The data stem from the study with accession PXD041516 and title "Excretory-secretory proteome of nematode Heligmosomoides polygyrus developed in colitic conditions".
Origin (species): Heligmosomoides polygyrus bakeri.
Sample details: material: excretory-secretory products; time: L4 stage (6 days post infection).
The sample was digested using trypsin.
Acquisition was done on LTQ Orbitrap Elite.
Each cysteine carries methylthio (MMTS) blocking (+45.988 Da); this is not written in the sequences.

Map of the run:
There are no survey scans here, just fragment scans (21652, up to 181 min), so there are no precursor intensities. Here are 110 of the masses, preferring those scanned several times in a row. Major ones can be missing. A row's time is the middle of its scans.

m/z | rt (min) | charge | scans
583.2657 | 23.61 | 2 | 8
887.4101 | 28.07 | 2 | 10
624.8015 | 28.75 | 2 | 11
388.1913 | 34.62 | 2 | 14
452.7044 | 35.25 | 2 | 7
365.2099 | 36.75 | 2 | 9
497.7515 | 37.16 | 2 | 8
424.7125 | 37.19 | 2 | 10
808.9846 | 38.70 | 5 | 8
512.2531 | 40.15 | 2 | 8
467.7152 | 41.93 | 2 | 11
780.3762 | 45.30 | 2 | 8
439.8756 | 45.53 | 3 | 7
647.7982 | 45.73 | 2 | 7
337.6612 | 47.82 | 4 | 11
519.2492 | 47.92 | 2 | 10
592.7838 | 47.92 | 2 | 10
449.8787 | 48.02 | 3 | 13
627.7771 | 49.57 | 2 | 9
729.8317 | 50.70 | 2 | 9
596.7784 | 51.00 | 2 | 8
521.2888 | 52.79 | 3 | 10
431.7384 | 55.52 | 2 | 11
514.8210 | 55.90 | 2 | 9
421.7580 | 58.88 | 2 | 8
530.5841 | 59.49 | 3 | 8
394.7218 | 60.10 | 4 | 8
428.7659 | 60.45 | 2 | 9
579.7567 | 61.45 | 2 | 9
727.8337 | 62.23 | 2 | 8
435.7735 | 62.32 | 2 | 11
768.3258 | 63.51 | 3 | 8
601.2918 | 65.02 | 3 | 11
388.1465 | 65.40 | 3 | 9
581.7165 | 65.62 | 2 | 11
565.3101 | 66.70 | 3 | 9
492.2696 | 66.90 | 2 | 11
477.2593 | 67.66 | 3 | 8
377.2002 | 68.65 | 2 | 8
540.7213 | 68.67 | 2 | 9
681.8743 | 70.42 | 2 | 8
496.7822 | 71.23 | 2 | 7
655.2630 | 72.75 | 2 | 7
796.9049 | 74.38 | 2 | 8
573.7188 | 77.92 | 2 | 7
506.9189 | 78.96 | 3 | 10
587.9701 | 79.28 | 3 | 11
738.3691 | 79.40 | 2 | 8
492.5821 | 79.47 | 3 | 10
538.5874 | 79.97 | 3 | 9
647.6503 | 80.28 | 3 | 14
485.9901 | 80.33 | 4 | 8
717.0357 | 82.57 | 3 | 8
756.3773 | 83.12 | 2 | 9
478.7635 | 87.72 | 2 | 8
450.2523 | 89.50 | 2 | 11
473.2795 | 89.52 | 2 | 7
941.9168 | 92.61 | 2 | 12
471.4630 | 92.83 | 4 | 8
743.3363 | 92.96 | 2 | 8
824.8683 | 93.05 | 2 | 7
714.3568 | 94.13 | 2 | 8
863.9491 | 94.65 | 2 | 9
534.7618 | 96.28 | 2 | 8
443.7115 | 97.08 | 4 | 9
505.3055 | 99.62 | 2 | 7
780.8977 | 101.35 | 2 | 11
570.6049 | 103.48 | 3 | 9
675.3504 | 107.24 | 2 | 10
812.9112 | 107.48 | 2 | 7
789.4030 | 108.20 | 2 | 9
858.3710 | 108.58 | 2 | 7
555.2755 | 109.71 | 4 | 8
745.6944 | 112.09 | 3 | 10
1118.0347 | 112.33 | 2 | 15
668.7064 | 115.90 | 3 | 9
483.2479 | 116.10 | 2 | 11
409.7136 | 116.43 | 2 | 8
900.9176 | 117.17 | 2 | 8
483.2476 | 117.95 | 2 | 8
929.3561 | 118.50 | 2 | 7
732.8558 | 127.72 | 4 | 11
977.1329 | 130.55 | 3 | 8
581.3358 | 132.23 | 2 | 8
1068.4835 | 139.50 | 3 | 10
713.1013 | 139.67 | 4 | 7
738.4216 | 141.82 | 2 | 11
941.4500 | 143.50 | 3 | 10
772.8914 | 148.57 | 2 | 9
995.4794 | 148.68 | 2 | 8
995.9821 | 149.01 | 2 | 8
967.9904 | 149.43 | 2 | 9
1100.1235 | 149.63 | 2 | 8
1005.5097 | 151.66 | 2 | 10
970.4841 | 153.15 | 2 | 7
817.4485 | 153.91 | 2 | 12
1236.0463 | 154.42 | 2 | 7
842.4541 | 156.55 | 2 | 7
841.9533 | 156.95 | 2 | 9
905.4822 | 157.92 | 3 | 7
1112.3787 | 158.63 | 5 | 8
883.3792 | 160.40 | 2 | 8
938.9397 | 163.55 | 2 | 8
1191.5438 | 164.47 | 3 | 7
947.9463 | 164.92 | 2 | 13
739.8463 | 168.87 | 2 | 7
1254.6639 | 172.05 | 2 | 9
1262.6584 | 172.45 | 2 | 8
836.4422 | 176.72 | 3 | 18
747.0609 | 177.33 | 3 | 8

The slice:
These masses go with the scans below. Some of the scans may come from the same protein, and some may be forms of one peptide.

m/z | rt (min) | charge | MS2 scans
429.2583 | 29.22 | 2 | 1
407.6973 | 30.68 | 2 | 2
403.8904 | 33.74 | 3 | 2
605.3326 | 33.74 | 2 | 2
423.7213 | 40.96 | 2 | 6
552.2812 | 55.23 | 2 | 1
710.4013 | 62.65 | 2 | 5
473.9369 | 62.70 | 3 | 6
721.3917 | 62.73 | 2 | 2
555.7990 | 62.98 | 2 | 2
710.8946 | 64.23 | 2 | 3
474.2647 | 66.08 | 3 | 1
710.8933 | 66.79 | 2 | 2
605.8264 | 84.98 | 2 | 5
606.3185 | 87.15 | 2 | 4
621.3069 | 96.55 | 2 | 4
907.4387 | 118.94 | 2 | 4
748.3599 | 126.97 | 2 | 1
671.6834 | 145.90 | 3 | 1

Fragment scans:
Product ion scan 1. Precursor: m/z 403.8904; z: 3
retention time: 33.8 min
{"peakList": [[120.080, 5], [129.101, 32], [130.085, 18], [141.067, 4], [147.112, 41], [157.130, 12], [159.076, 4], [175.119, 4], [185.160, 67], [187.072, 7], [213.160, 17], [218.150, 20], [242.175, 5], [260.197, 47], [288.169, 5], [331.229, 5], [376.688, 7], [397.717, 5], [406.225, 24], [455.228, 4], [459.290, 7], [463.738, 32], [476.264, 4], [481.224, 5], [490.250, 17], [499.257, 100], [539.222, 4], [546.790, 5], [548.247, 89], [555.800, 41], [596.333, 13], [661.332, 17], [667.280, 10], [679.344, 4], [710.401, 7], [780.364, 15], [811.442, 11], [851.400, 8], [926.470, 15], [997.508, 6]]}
Ions assigned: 147.112 y1 | 218.150 y2 | 459.290 y4 | 710.401 y6 | 811.442 y7 | 406.225 y7^2+ | 926.470 y8 | 463.738 y8^2+ | 997.508 y9 | 499.257 y9^2+ | 555.800 y10^2+ | 213.160 b2 | 129.101 y1-H2O | 130.085 y1-NH3 | 455.228 y8-NH3^2+ | 490.250 y9-H2O^2+ | 546.790 y10-H2O^2+ | 159.076 internal-AD-CO | 187.072 internal-AD
Likeliest peptide: VLADTNHQIAK 0.99
From: thioredoxin-dependent peroxiredoxin (HPBE_LOCUS24496, A0A183GP77)

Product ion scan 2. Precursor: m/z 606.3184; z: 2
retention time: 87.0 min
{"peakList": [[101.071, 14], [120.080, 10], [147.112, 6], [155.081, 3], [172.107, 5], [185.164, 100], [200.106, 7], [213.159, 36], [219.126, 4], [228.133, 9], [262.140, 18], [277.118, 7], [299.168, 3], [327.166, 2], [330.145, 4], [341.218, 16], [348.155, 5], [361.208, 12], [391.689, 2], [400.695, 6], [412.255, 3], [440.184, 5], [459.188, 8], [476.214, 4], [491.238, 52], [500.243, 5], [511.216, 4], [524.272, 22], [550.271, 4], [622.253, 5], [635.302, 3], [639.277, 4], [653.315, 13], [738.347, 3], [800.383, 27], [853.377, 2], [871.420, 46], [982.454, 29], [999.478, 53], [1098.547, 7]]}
Ions assigned: 147.112 y1 | 262.140 y2 | 361.208 y3 | 524.272 y4 | 653.315 y5 | 800.383 y6 | 400.695 y6^2+ | 871.420 y7 | 999.478 y8 | 500.243 y8^2+ | 1098.547 y9 | 213.159 b2 | 341.218 b3 | 412.255 b4 | 635.302 y5-H2O | 391.689 y6-H2O^2+ | 982.454 y8-NH3 | 491.238 y8-H2O^2+ | 185.164 a2 | 228.133 internal-VQ | 277.118 internal-FQ[+0.9840] | 348.155 internal-AFQ[+0.9840] | 440.184 internal-FQ[+0.9840]Y | 476.214 internal-QAFQ[+0.9840] | 511.216 internal-AFQ[+0.9840]Y | 101.071 immonium Q | 120.080 immonium F
Likeliest peptide: LVQAFQ[+0.9840]YVDK 0.99
From: thioredoxin-dependent peroxiredoxin (HPBE_LOCUS24496, A0A183GP77)

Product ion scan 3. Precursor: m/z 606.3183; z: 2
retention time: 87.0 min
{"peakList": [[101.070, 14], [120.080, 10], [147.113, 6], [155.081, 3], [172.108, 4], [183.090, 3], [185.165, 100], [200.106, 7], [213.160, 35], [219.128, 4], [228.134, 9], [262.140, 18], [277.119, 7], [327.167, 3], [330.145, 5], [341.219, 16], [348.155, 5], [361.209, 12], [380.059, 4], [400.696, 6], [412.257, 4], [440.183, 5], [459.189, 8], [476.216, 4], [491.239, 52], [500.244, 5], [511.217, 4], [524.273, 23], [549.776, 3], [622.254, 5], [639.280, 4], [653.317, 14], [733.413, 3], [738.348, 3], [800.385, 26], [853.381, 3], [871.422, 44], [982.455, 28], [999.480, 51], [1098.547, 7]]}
The same precursor as scan 2 and at about the same time. The peaks in common include that scan's y4, y5, y6, y6^2+, y7, y8, y8^2+ and y9.
Ions assigned: 147.113 y1 | 262.140 y2 | 361.209 y3 | 524.273 y4 | 653.317 y5 | 800.385 y6 | 400.696 y6^2+ | 871.422 y7 | 999.480 y8 | 500.244 y8^2+ | 1098.547 y9 | 549.776 y9^2+ | 213.160 b2 | 341.219 b3 | 412.257 b4 | 982.455 y8-NH3 | 491.239 y8-H2O^2+ | 185.165 a2 | 228.134 internal-VQ | 277.119 internal-FQ[+0.9840] | 348.155 internal-AFQ[+0.9840] | 440.183 internal-FQ[+0.9840]Y | 476.216 internal-QAFQ[+0.9840] | 511.217 internal-AFQ[+0.9840]Y | 101.070 immonium Q | 120.080 immonium F
Likeliest peptide: LVQAFQ[+0.9840]YVDK 0.99
From: thioredoxin-dependent peroxiredoxin (HPBE_LOCUS24496, A0A183GP77)

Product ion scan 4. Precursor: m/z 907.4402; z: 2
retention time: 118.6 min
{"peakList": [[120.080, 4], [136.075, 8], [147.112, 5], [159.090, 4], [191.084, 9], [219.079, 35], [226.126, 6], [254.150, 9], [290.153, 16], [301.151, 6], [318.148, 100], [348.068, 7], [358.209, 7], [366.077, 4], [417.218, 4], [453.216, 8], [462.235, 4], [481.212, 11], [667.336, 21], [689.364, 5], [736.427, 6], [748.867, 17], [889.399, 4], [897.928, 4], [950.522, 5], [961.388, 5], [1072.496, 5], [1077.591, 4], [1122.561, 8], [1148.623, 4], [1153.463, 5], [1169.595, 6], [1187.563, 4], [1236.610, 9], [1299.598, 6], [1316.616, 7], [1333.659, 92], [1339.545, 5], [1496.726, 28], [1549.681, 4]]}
Ions assigned: -
Likeliest peptide: no reliable match

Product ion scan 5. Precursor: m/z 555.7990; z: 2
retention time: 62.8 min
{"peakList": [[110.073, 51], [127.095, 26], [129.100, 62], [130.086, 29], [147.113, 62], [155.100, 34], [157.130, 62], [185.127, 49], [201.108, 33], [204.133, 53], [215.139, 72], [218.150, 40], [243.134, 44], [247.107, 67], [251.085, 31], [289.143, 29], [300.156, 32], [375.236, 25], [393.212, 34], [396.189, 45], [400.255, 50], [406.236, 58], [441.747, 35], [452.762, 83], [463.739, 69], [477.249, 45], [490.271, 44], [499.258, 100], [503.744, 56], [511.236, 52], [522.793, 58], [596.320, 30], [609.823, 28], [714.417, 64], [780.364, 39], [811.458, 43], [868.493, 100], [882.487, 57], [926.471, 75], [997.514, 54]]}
Against scan 1, the neutral mass is about 99.07 Da lighter. Shared peaks include that scan's y1, y2, y8, y8^2+, y9 and y9^2+.
Ions assigned: 147.113 y1 | 218.150 y2 | 926.471 y8 | 463.739 y8^2+ | 997.514 y9 | 499.258 y9^2+ | 185.127 b2 | 300.156 b3 | 780.364 b7 | 130.086 y1-NH3 | 110.073 immonium H
Likeliest peptide: LADTNHQIAK 0.99
From: thioredoxin-dependent peroxiredoxin (HPBE_LOCUS24496, A0A183GP77)

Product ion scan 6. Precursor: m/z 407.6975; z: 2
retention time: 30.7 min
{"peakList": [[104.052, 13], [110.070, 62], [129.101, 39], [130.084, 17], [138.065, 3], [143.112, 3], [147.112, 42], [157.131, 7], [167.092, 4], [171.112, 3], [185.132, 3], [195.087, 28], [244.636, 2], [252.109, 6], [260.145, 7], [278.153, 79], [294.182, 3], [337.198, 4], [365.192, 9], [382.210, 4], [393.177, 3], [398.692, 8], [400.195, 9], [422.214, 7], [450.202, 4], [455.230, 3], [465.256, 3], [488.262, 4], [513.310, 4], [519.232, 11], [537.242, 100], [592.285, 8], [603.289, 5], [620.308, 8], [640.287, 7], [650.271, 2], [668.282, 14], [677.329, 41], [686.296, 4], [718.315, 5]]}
Ions assigned: 147.112 y1 | 278.153 y2 | 393.177 y3 | 450.202 y4 | 620.308 y6 | 677.329 y7 | 195.087 b2 | 252.109 b3 | 365.192 b4 | 422.214 b5 | 537.242 b6 | 668.282 b7 | 129.101 y1-H2O | 130.084 y1-NH3 | 260.145 y2-H2O | 519.232 b6-H2O | 650.271 b7-H2O | 167.092 a2 | 337.198 a4 | 640.287 a7 | 398.692 p-H2O^2+ | 171.112 internal-GL | 104.052 immonium M | 110.070 immonium H
Likeliest peptide: HGGLGDMK 0.99
From: thioredoxin-dependent peroxiredoxin (HPBE_LOCUS24496, A0A183GP77)

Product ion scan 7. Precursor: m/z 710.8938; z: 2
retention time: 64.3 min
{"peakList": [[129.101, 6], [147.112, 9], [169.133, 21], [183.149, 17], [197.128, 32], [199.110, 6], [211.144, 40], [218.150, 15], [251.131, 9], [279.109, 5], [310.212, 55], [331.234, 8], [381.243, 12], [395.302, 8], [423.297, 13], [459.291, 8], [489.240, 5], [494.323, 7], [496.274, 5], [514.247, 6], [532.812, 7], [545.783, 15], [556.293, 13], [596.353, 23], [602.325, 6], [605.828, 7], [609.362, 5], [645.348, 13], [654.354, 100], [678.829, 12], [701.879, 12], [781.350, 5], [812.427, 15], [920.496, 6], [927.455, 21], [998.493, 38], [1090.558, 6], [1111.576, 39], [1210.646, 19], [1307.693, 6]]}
Against scan 1, this peptide measures about 211.12 Da heavier. Shared peaks include scan 1's y1, y2 and y4.
Ions assigned: 147.112 y1 | 218.150 y2 | 331.234 y3 | 459.291 y4 | 596.353 y5 | 812.427 y7 | 927.455 y8 | 998.493 y9 | 1111.576 y10 | 556.293 y10^2+ | 1210.646 y11 | 605.828 y11^2+ | 1307.693 y12 | 654.354 y12^2+ | 211.144 b2 | 310.212 b3 | 423.297 b4 | 609.362 b6 | 1090.558 b10 | 545.783 b10^2+ | 602.325 b11^2+ | 129.101 y1-H2O | 645.348 y12-H2O^2+ | 183.149 a2 | 395.302 a4 | 701.879 p-H2O^2+ | 169.133 internal-PV-CO | 197.128 internal-PV | 496.274 internal-PVLAD
Likeliest peptide: IPVLADTN[+0.9840]HQIAK 0.98
From: thioredoxin-dependent peroxiredoxin (HPBE_LOCUS24496, A0A183GP77)

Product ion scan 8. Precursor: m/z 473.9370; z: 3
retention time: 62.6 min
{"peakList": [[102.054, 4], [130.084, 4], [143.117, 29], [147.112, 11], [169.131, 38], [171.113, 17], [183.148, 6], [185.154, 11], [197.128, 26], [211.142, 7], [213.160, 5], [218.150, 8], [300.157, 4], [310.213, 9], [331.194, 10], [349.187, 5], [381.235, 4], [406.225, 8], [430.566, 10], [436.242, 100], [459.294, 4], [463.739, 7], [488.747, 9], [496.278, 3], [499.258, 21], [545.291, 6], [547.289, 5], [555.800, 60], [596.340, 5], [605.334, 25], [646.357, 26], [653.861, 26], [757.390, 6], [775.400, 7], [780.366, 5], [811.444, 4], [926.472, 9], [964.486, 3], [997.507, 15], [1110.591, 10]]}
Compared with scan 7, the neutral mass is about 0.98 Da lighter. Recurring here: that scan's b2, b3, y1, y2 and y4. Moved by the same mass, divided by the ion's charge: that scan's b10^2+ to 545.291, y7 to 811.444, y8 to 926.472, y9 to 997.507, y10 to 1110.591.
Ions assigned: 147.112 y1 | 218.150 y2 | 459.294 y4 | 811.444 y7 | 406.225 y7^2+ | 926.472 y8 | 463.739 y8^2+ | 997.507 y9 | 499.258 y9^2+ | 1110.591 y10 | 555.800 y10^2+ | 605.334 y11^2+ | 653.861 y12^2+ | 436.242 y12^3+ | 211.142 b2 | 310.213 b3 | 545.291 b10^2+ | 130.084 y1-NH3 | 547.289 y10-NH3^2+ | 183.148 a2 | 197.128 internal-PV | 213.160 internal-VL | 300.157 internal-LAD | 496.278 internal-PVLAD
Likeliest peptide: IPVLADTNHQIAK 0.99
From: thioredoxin-dependent peroxiredoxin (HPBE_LOCUS24496, A0A183GP77)

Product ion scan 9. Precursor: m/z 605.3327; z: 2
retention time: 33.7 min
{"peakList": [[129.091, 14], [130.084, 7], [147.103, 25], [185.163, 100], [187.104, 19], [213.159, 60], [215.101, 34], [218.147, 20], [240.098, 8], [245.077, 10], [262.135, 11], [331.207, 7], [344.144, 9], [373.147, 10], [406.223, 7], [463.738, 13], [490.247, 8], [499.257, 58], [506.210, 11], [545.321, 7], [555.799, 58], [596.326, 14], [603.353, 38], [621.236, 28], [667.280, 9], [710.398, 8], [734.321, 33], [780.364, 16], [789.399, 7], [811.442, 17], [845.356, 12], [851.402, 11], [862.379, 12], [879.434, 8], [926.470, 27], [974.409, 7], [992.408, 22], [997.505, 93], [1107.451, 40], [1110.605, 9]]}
The same neutral mass as scan 1, in a different charge state and at about the same time. The peaks in common include scan 1's y6, y7, y7^2+, y8, y8^2+, y9, y9^2+ and y10^2+.
Ions assigned: 218.147 y2 | 710.398 y6 | 811.442 y7 | 406.223 y7^2+ | 926.470 y8 | 463.738 y8^2+ | 997.505 y9 | 499.257 y9^2+ | 555.799 y10^2+ | 213.159 b2 | 879.434 b8 | 130.084 y1-NH3 | 490.247 y9-H2O^2+ | 185.163 a2 | 596.326 p-H2O^2+
Likeliest peptide: VLADTNHQIAK 0.99
From: thioredoxin-dependent peroxiredoxin (HPBE_LOCUS24496, A0A183GP77)

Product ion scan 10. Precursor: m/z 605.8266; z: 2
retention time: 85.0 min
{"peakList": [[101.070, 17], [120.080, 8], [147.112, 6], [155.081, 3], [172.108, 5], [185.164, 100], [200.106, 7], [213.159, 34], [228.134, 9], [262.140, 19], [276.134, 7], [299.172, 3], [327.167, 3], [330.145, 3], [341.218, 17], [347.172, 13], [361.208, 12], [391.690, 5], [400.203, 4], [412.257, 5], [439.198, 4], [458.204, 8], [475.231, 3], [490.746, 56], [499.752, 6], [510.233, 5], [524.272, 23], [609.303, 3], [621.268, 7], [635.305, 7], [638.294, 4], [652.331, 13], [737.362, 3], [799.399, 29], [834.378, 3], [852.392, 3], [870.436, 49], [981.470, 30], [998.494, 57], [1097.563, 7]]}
Compared with scan 3, this peptide measures about 0.98 Da lighter. Recurring here: scan 3's b2, b3, b4, y1, y2, y3 and y4. Moved by the same mass, divided by the ion's charge: scan 3's y5 to 652.331, y6 to 799.399, y6^2+ to 400.203, y7 to 870.436, y8 to 998.494.
Ions assigned: 147.112 y1 | 262.140 y2 | 361.208 y3 | 524.272 y4 | 652.331 y5 | 799.399 y6 | 400.203 y6^2+ | 870.436 y7 | 998.494 y8 | 499.752 y8^2+ | 1097.563 y9 | 213.159 b2 | 341.218 b3 | 412.257 b4 | 635.305 y5-NH3 | 391.690 y6-NH3^2+ | 981.470 y8-NH3 | 490.746 y8-H2O^2+ | 185.164 a2 | 228.134 internal-VQ | 276.134 internal-FQ | 299.172 internal-VQA | 347.172 internal-QAF | 439.198 internal-FQY | 475.231 internal-QAFQ | 510.233 internal-AFQY | 101.070 immonium Q | 120.080 immonium F
Likeliest peptide: LVQAFQYVDK 0.99
From: thioredoxin-dependent peroxiredoxin (HPBE_LOCUS24496, A0A183GP77)

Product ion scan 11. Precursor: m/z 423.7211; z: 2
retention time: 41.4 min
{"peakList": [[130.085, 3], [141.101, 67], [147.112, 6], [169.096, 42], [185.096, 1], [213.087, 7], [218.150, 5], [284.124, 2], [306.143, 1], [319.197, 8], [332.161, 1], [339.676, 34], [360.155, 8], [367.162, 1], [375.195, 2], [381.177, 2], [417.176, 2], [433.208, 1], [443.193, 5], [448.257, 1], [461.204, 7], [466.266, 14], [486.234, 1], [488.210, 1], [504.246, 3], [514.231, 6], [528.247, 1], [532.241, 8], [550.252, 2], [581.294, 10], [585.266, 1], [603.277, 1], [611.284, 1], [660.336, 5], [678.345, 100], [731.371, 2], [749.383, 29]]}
Ions assigned: 147.112 y1 | 218.150 y2 | 319.197 y3 | 466.266 y4 | 581.294 y5 | 678.345 y6 | 339.676 y6^2+ | 749.383 y7 | 375.195 y7^2+ | 169.096 b2 | 381.177 b4 | 528.247 b5 | 130.085 y1-NH3 | 448.257 y4-H2O | 660.336 y6-H2O | 731.371 y7-H2O | 611.284 b6-H2O | 141.101 a2 | 213.087 internal-PD | 284.124 internal-APD | 360.155 internal-PDF | 461.204 internal-PDFT | 532.241 internal-PDFTA
Likeliest peptide: PAPDFTAK 0.99
From: thioredoxin-dependent peroxiredoxin (HPBE_LOCUS24496, A0A183GP77)

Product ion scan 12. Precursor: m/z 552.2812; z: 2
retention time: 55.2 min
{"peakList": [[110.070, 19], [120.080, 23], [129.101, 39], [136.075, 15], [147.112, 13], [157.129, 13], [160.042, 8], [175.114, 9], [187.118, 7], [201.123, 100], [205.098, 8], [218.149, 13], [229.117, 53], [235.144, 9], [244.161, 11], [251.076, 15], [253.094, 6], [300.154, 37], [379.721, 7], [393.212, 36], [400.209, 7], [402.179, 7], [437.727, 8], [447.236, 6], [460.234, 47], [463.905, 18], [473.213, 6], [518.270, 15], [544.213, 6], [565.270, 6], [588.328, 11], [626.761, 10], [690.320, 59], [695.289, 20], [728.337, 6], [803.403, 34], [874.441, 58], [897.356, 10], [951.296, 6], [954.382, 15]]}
Ions assigned: 147.112 y1 | 447.236 y3 | 518.270 y4 | 690.320 y6 | 803.403 y7 | 874.441 y8 | 437.727 y8^2+ | 229.117 b2 | 300.154 b3 | 129.101 y1-H2O | 201.123 a2 | 110.070 immonium H | 136.075 immonium Y
Likeliest peptide: DIAIGDAHYK picked at isotope +1 0.99
From: Cytoplasmic aconitate hydratase (HPBE_LOCUS6365, A0A3P8ATS3)

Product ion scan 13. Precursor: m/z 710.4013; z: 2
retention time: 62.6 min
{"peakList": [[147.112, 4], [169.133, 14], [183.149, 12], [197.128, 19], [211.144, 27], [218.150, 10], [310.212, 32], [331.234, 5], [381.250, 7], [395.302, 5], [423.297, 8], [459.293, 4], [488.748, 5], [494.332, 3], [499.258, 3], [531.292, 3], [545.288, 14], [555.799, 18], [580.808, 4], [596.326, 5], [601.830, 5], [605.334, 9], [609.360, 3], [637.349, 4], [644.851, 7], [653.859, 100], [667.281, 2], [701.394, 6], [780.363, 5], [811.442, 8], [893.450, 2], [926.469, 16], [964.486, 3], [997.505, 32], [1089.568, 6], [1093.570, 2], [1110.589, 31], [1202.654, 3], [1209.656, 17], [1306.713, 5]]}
Same neutral mass as scan 8, in a different charge state and at about the same time. The peaks in common include that scan's y7, y8, y9, y9^2+, y10, y10^2+, y11^2+ and y12^2+.
Ions assigned: 147.112 y1 | 218.150 y2 | 331.234 y3 | 459.293 y4 | 811.442 y7 | 926.469 y8 | 997.505 y9 | 499.258 y9^2+ | 1110.589 y10 | 555.799 y10^2+ | 1209.656 y11 | 605.334 y11^2+ | 1306.713 y12 | 653.859 y12^2+ | 211.144 b2 | 310.212 b3 | 423.297 b4 | 494.332 b5 | 609.360 b6 | 1089.568 b10 | 545.288 b10^2+ | 1202.654 b11 | 601.830 b11^2+ | 637.349 b12^2+ | 1093.570 y10-NH3 | 596.326 y11-H2O^2+ | 644.851 y12-H2O^2+ | 183.149 a2 | 395.302 a4 | 701.394 p-H2O^2+ | 169.133 internal-PV-CO | 197.128 internal-PV | 381.250 internal-PVLA
Likeliest peptide: IPVLADTNHQIAK 0.99
From: thioredoxin-dependent peroxiredoxin (HPBE_LOCUS24496, A0A183GP77)

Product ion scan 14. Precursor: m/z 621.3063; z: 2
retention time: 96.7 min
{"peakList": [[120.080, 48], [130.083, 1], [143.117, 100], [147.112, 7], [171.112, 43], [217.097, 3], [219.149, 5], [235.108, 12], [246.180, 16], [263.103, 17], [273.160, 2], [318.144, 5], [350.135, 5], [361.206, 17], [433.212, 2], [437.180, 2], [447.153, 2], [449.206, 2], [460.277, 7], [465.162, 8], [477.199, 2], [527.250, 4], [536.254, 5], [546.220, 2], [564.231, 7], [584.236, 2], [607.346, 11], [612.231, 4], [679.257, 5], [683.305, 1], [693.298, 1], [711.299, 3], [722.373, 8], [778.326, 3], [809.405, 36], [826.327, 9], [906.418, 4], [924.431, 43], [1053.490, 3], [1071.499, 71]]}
Ions assigned: 147.112 y1 | 246.180 y2 | 361.206 y3 | 460.277 y4 | 607.346 y5 | 722.373 y6 | 809.405 y7 | 924.431 y8 | 1071.499 y9 | 536.254 y9^2+ | 171.112 b2 | 433.212 b4 | 906.418 y8-H2O | 1053.490 y9-H2O | 527.250 y9-H2O^2+ | 143.117 a2 | 235.108 internal-FD-CO | 263.103 internal-FD | 350.135 internal-FDS | 449.206 internal-VFDS | 465.162 internal-FDSD | 477.199 internal-DFVD | 120.080 immonium F
Likeliest peptide: AVFDSDFVDVK 0.99
From: thioredoxin-dependent peroxiredoxin (HPBE_LOCUS24496, A0A183GP77)

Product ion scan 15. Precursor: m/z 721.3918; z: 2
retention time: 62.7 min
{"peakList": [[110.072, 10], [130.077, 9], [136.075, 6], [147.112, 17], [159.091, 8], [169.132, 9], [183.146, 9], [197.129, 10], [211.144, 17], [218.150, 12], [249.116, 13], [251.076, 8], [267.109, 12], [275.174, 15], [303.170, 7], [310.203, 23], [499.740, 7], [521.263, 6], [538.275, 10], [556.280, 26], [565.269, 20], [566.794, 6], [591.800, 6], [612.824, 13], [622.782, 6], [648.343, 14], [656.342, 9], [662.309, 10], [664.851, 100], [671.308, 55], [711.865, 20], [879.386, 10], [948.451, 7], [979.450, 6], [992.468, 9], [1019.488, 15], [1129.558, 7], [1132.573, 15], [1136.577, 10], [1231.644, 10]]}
Compared with scan 8, this peptide measures about 21.98 Da heavier. The peaks in common include that scan's b2, y1 and y2. Shifted by that mass, divided by the ion's charge: scan 8's b10^2+ to 556.280, y8 to 948.451, y9 to 1019.488, y10 to 1132.573, y10^2+ to 566.794.
Ions assigned: 147.112 y1 | 218.150 y2 | 948.451 y8 | 1019.488 y9 | 1132.573 y10 | 566.794 y10^2+ | 1231.644 y11 | 664.851 y12^2+ | 211.144 b2 | 556.280 b10^2+ | 612.824 b11^2+ | 648.343 b12^2+ | 656.342 y12-NH3^2+ | 197.129 internal-PV | 110.072 immonium H
Likeliest peptide: IPVLADTNHQIAK and a sodium ion in place of a proton (+21.982 Da), position not fixed by the fragments 0.90
From: thioredoxin-dependent peroxiredoxin (HPBE_LOCUS24496, A0A183GP77)

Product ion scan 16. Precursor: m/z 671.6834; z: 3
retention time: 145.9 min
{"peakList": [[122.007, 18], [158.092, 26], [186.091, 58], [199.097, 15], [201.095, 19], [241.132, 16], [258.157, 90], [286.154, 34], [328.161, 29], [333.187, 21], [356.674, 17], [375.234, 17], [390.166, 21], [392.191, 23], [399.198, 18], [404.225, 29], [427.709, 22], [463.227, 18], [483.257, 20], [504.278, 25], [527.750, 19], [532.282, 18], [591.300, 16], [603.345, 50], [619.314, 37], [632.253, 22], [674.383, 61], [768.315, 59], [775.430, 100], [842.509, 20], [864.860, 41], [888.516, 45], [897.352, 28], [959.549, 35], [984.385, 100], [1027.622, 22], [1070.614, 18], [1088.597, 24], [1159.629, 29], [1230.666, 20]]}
Ions assigned: 375.234 y3 | 504.278 y4 | 603.345 y5 | 674.383 y6 | 775.430 y7 | 888.516 y8 | 959.549 y9 | 1088.597 y10 | 1159.629 y11 | 1230.666 y12 | 328.161 b4 | 399.198 b5 | 158.092 a2
Likeliest peptide: NAAAAANQAAAEALTAVESLR 0.99
From: Laminin subunit gamma 1 (HPBE_LOCUS14478, A0A3P8A8X7)

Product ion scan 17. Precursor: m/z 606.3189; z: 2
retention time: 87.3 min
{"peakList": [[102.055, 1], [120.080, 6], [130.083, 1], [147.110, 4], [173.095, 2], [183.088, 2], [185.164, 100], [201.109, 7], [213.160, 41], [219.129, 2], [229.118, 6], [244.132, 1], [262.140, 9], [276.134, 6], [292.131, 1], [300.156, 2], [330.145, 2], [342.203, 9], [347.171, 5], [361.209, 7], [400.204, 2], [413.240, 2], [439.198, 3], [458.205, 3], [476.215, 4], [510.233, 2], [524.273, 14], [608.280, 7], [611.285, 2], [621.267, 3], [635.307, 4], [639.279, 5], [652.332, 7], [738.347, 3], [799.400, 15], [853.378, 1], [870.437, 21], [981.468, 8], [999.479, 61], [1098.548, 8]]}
The same precursor as scan 2 and at about the same time. A modification may sit on another residue here, which would move the fragments between the two sites. Shared peaks include scan 2's b2, y1, y2, y3, y4, y8 and y9.
Ions assigned: 147.110 y1 | 262.140 y2 | 361.209 y3 | 524.273 y4 | 652.332 y5 | 799.400 y6 | 400.204 y6^2+ | 870.437 y7 | 999.479 y8 | 1098.548 y9 | 213.160 b2 | 342.203 b3 | 413.240 b4 | 244.132 y2-H2O | 635.307 y5-NH3 | 981.468 y8-H2O | 185.164 a2 | 229.118 internal-VQ[+0.9840] | 276.134 internal-FQ | 292.131 internal-QY | 300.156 internal-VQ[+0.9840]A | 347.171 internal-AFQ | 439.198 internal-FQY | 476.215 internal-Q[+0.9840]AFQ | 510.233 internal-AFQY | 120.080 immonium F
Likeliest peptide: LVQ[+0.9840]AFQYVDK 0.99
From: thioredoxin-dependent peroxiredoxin (HPBE_LOCUS24496, A0A183GP77)

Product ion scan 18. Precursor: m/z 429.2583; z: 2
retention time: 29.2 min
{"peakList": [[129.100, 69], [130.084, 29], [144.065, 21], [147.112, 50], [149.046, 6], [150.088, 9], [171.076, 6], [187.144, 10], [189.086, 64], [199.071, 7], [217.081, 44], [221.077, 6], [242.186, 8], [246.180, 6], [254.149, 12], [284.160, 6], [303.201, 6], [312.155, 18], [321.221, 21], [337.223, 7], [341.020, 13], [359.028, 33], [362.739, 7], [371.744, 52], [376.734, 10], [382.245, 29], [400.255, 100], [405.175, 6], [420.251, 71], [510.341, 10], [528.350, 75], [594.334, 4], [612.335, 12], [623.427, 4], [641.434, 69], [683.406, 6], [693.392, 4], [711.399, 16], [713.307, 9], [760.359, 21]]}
Ions assigned: 147.112 y1 | 246.180 y2 | 303.201 y3 | 400.255 y4 | 528.350 y5 | 641.434 y6 | 321.221 y6^2+ | 371.744 y7^2+ | 217.081 b2 | 612.335 b6 | 711.399 b7 | 130.084 y1-NH3 | 382.245 y4-H2O | 362.739 y7-H2O^2+ | 199.071 b2-H2O | 312.155 b3-H2O | 693.392 b7-H2O | 189.086 a2 | 683.406 a7 | 420.251 p-H2O^2+ | 242.186 internal-IK | 254.149 internal-PGV
Likeliest peptide: DTIKPGVK 0.99
From: thioredoxin-dependent peroxiredoxin (HPBE_LOCUS24496, A0A183GP77)

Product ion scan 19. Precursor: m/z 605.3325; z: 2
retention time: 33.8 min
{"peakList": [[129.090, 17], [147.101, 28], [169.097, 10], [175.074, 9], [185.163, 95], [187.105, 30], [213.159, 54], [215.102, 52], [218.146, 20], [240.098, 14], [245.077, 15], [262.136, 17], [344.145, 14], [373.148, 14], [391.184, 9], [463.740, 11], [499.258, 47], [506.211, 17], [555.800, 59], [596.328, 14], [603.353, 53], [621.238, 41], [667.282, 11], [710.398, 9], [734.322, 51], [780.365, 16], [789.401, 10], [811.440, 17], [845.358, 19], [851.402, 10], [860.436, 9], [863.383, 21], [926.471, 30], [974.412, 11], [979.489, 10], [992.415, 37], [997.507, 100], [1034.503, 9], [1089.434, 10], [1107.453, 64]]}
The same precursor as scan 9 and at about the same time. Shared peaks include that scan's b2, y6, y7, y8, y8^2+, y9, y9^2+ and y10^2+.
Ions assigned: 710.398 y6 | 811.440 y7 | 926.471 y8 | 463.740 y8^2+ | 997.507 y9 | 499.258 y9^2+ | 555.800 y10^2+ | 213.159 b2 | 979.489 y9-H2O | 185.163 a2 | 596.328 p-H2O^2+
Likeliest peptide: VLADTNHQIAK 0.99
From: thioredoxin-dependent peroxiredoxin (HPBE_LOCUS24496, A0A183GP77)

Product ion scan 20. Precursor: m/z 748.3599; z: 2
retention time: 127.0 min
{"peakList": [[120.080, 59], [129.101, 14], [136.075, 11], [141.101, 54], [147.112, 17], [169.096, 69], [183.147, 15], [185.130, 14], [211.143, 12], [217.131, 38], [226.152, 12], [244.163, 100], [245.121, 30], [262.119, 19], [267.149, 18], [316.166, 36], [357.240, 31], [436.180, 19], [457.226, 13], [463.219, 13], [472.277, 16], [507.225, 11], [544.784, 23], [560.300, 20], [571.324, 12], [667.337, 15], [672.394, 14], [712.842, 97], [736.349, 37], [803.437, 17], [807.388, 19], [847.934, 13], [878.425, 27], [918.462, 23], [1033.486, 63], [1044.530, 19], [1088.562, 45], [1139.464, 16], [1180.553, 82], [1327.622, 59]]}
Ions assigned: 147.112 y1 | 244.163 y2 | 472.277 y4 | 672.394 y6 | 803.437 y7 | 918.462 y8 | 1033.486 y9 | 1180.553 y10 | 1327.622 y11 | 712.842 y12^2+ | 169.096 b2 | 316.166 b3 | 1139.464 b10 | 129.101 y1-H2O | 141.101 a2 | 183.147 internal-LP-CO | 211.143 internal-LP | 507.225 internal-PFFD | 120.080 immonium F
Likeliest peptide: APFFDDMTVDLPK 0.99
From: Cytoplasmic aconitate hydratase (HPBE_LOCUS6365, A0A3P8ATS3)

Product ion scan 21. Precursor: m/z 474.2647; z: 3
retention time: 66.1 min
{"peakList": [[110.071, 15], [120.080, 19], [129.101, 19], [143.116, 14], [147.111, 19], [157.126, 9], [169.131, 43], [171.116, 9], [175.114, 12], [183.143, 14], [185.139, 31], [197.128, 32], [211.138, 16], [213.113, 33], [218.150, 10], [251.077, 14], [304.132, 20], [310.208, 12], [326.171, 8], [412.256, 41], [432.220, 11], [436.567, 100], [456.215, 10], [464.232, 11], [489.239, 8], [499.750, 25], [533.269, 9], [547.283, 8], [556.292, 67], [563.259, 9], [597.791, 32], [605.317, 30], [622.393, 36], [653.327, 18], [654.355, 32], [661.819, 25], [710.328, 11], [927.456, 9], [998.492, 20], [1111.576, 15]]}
Same neutral mass as scan 7, in a different charge state, but 2 min later. A modification may sit on another residue here, which would move the fragments between the two sites. Recurring here: scan 7's y1, y2, y8, y9, y10, y10^2+ and y12^2+.
Ions assigned: 147.111 y1 | 218.150 y2 | 927.456 y8 | 464.232 y8^2+ | 998.492 y9 | 499.750 y9^2+ | 1111.576 y10 | 556.292 y10^2+ | 654.355 y12^2+ | 129.101 y1-H2O | 547.283 y10-H2O^2+ | 110.071 immonium H
Likeliest peptide: IPVLADTNHQ[+0.9840]IAK 0.55; alternatively IPVLADTN[+0.9840]HQIAK 0.40
The peaks do not settle the modification site.
From: thioredoxin-dependent peroxiredoxin (HPBE_LOCUS24496, A0A183GP77)

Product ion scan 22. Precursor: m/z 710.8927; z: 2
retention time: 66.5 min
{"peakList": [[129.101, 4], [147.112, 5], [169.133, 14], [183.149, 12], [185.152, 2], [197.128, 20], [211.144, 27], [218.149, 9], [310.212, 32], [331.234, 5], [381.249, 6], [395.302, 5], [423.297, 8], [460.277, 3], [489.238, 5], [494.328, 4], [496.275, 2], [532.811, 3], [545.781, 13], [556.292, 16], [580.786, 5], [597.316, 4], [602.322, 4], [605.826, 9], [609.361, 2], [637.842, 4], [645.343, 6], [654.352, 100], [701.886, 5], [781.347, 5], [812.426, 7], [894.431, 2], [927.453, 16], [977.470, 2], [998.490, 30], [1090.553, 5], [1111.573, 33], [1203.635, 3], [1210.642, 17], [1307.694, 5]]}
Same precursor as scan 7, but 2 min later. A modification may sit on another residue here, which would move the fragments between the two sites. Shared peaks include that scan's y8, y9, y10, y10^2+, y11, y11^2+, y12 and y12^2+.
Ions assigned: 147.112 y1 | 218.149 y2 | 331.234 y3 | 460.277 y4 | 812.426 y7 | 927.453 y8 | 998.490 y9 | 1111.573 y10 | 556.292 y10^2+ | 1210.642 y11 | 605.826 y11^2+ | 1307.694 y12 | 654.352 y12^2+ | 211.144 b2 | 310.212 b3 | 423.297 b4 | 609.361 b6 | 1090.553 b10 | 545.781 b10^2+ | 1203.635 b11 | 602.322 b11^2+ | 637.842 b12^2+ | 129.101 y1-H2O | 597.316 y11-NH3^2+ | 645.343 y12-H2O^2+ | 183.149 a2 | 395.302 a4 | 701.886 p-H2O^2+ | 169.133 internal-PV-CO | 197.128 internal-PV | 381.249 internal-PVLA | 496.275 internal-PVLAD
Likeliest peptide: IPVLADTNHQ[+0.9840]IAK 0.95
From: thioredoxin-dependent peroxiredoxin (HPBE_LOCUS24496, A0A183GP77)

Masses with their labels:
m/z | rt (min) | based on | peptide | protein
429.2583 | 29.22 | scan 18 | DTIKPGVK | thioredoxin-dependent peroxiredoxin (A0A183GP77)
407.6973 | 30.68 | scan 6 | HGGLGDMK | thioredoxin-dependent peroxiredoxin (A0A183GP77)
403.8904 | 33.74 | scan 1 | VLADTNHQIAK | thioredoxin-dependent peroxiredoxin (A0A183GP77)
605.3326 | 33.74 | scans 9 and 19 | VLADTNHQIAK | thioredoxin-dependent peroxiredoxin (A0A183GP77)
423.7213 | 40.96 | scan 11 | PAPDFTAK | thioredoxin-dependent peroxiredoxin (A0A183GP77)
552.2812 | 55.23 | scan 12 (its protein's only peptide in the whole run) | DIAIGDAHYK picked at isotope +1 | Cytoplasmic aconitate hydratase (A0A3P8ATS3) (rests on one peptide)
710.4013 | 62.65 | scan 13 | IPVLADTNHQIAK | thioredoxin-dependent peroxiredoxin (A0A183GP77)
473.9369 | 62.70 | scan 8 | IPVLADTNHQIAK | thioredoxin-dependent peroxiredoxin (A0A183GP77)
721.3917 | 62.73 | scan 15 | IPVLADTNHQIAK with a sodium ion in place of a proton (+21.982 Da) (unlocalised) | thioredoxin-dependent peroxiredoxin (A0A183GP77)
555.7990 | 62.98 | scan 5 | LADTNHQIAK | thioredoxin-dependent peroxiredoxin (A0A183GP77)
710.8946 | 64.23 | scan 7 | IPVLADTN[+0.9840]HQIAK | thioredoxin-dependent peroxiredoxin (A0A183GP77)
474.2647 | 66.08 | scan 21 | IPVLADTNHQ[+0.9840]IAK (site uncertain) | thioredoxin-dependent peroxiredoxin (A0A183GP77)
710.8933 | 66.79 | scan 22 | IPVLADTNHQ[+0.9840]IAK | thioredoxin-dependent peroxiredoxin (A0A183GP77)
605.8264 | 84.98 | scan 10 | LVQAFQYVDK | thioredoxin-dependent peroxiredoxin (A0A183GP77)
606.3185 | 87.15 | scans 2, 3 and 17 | LVQ[+0.9840]AFQYVDK | thioredoxin-dependent peroxiredoxin (A0A183GP77)
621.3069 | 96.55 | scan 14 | AVFDSDFVDVK | thioredoxin-dependent peroxiredoxin (A0A183GP77)
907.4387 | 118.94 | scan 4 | no label | -
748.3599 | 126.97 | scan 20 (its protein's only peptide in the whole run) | APFFDDMTVDLPK | Cytoplasmic aconitate hydratase (A0A3P8ATS3) (rests on one peptide)
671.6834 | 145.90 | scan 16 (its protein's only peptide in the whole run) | NAAAAANQAAAEALTAVESLR | Laminin subunit gamma 1 (A0A3P8A8X7) (rests on one peptide)

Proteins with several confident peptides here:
- Scans 1, 2, 3, 5, 6, 7, 8, 9, 10, 11, 13, 14, 15, 17, 18, 19, 21 and 22: 8 peptides of thioredoxin-dependent peroxiredoxin (HPBE_LOCUS24496, A0A183GP77). These scans cover residues 9-27, 91-111, 156-165 and 179-186 of its 196 residues.
- Scans 12 and 20: 2 peptides of Cytoplasmic aconitate hydratase (HPBE_LOCUS6365, A0A3P8ATS3). These scans cover residues 9-18 and 644-656 of its 887 residues.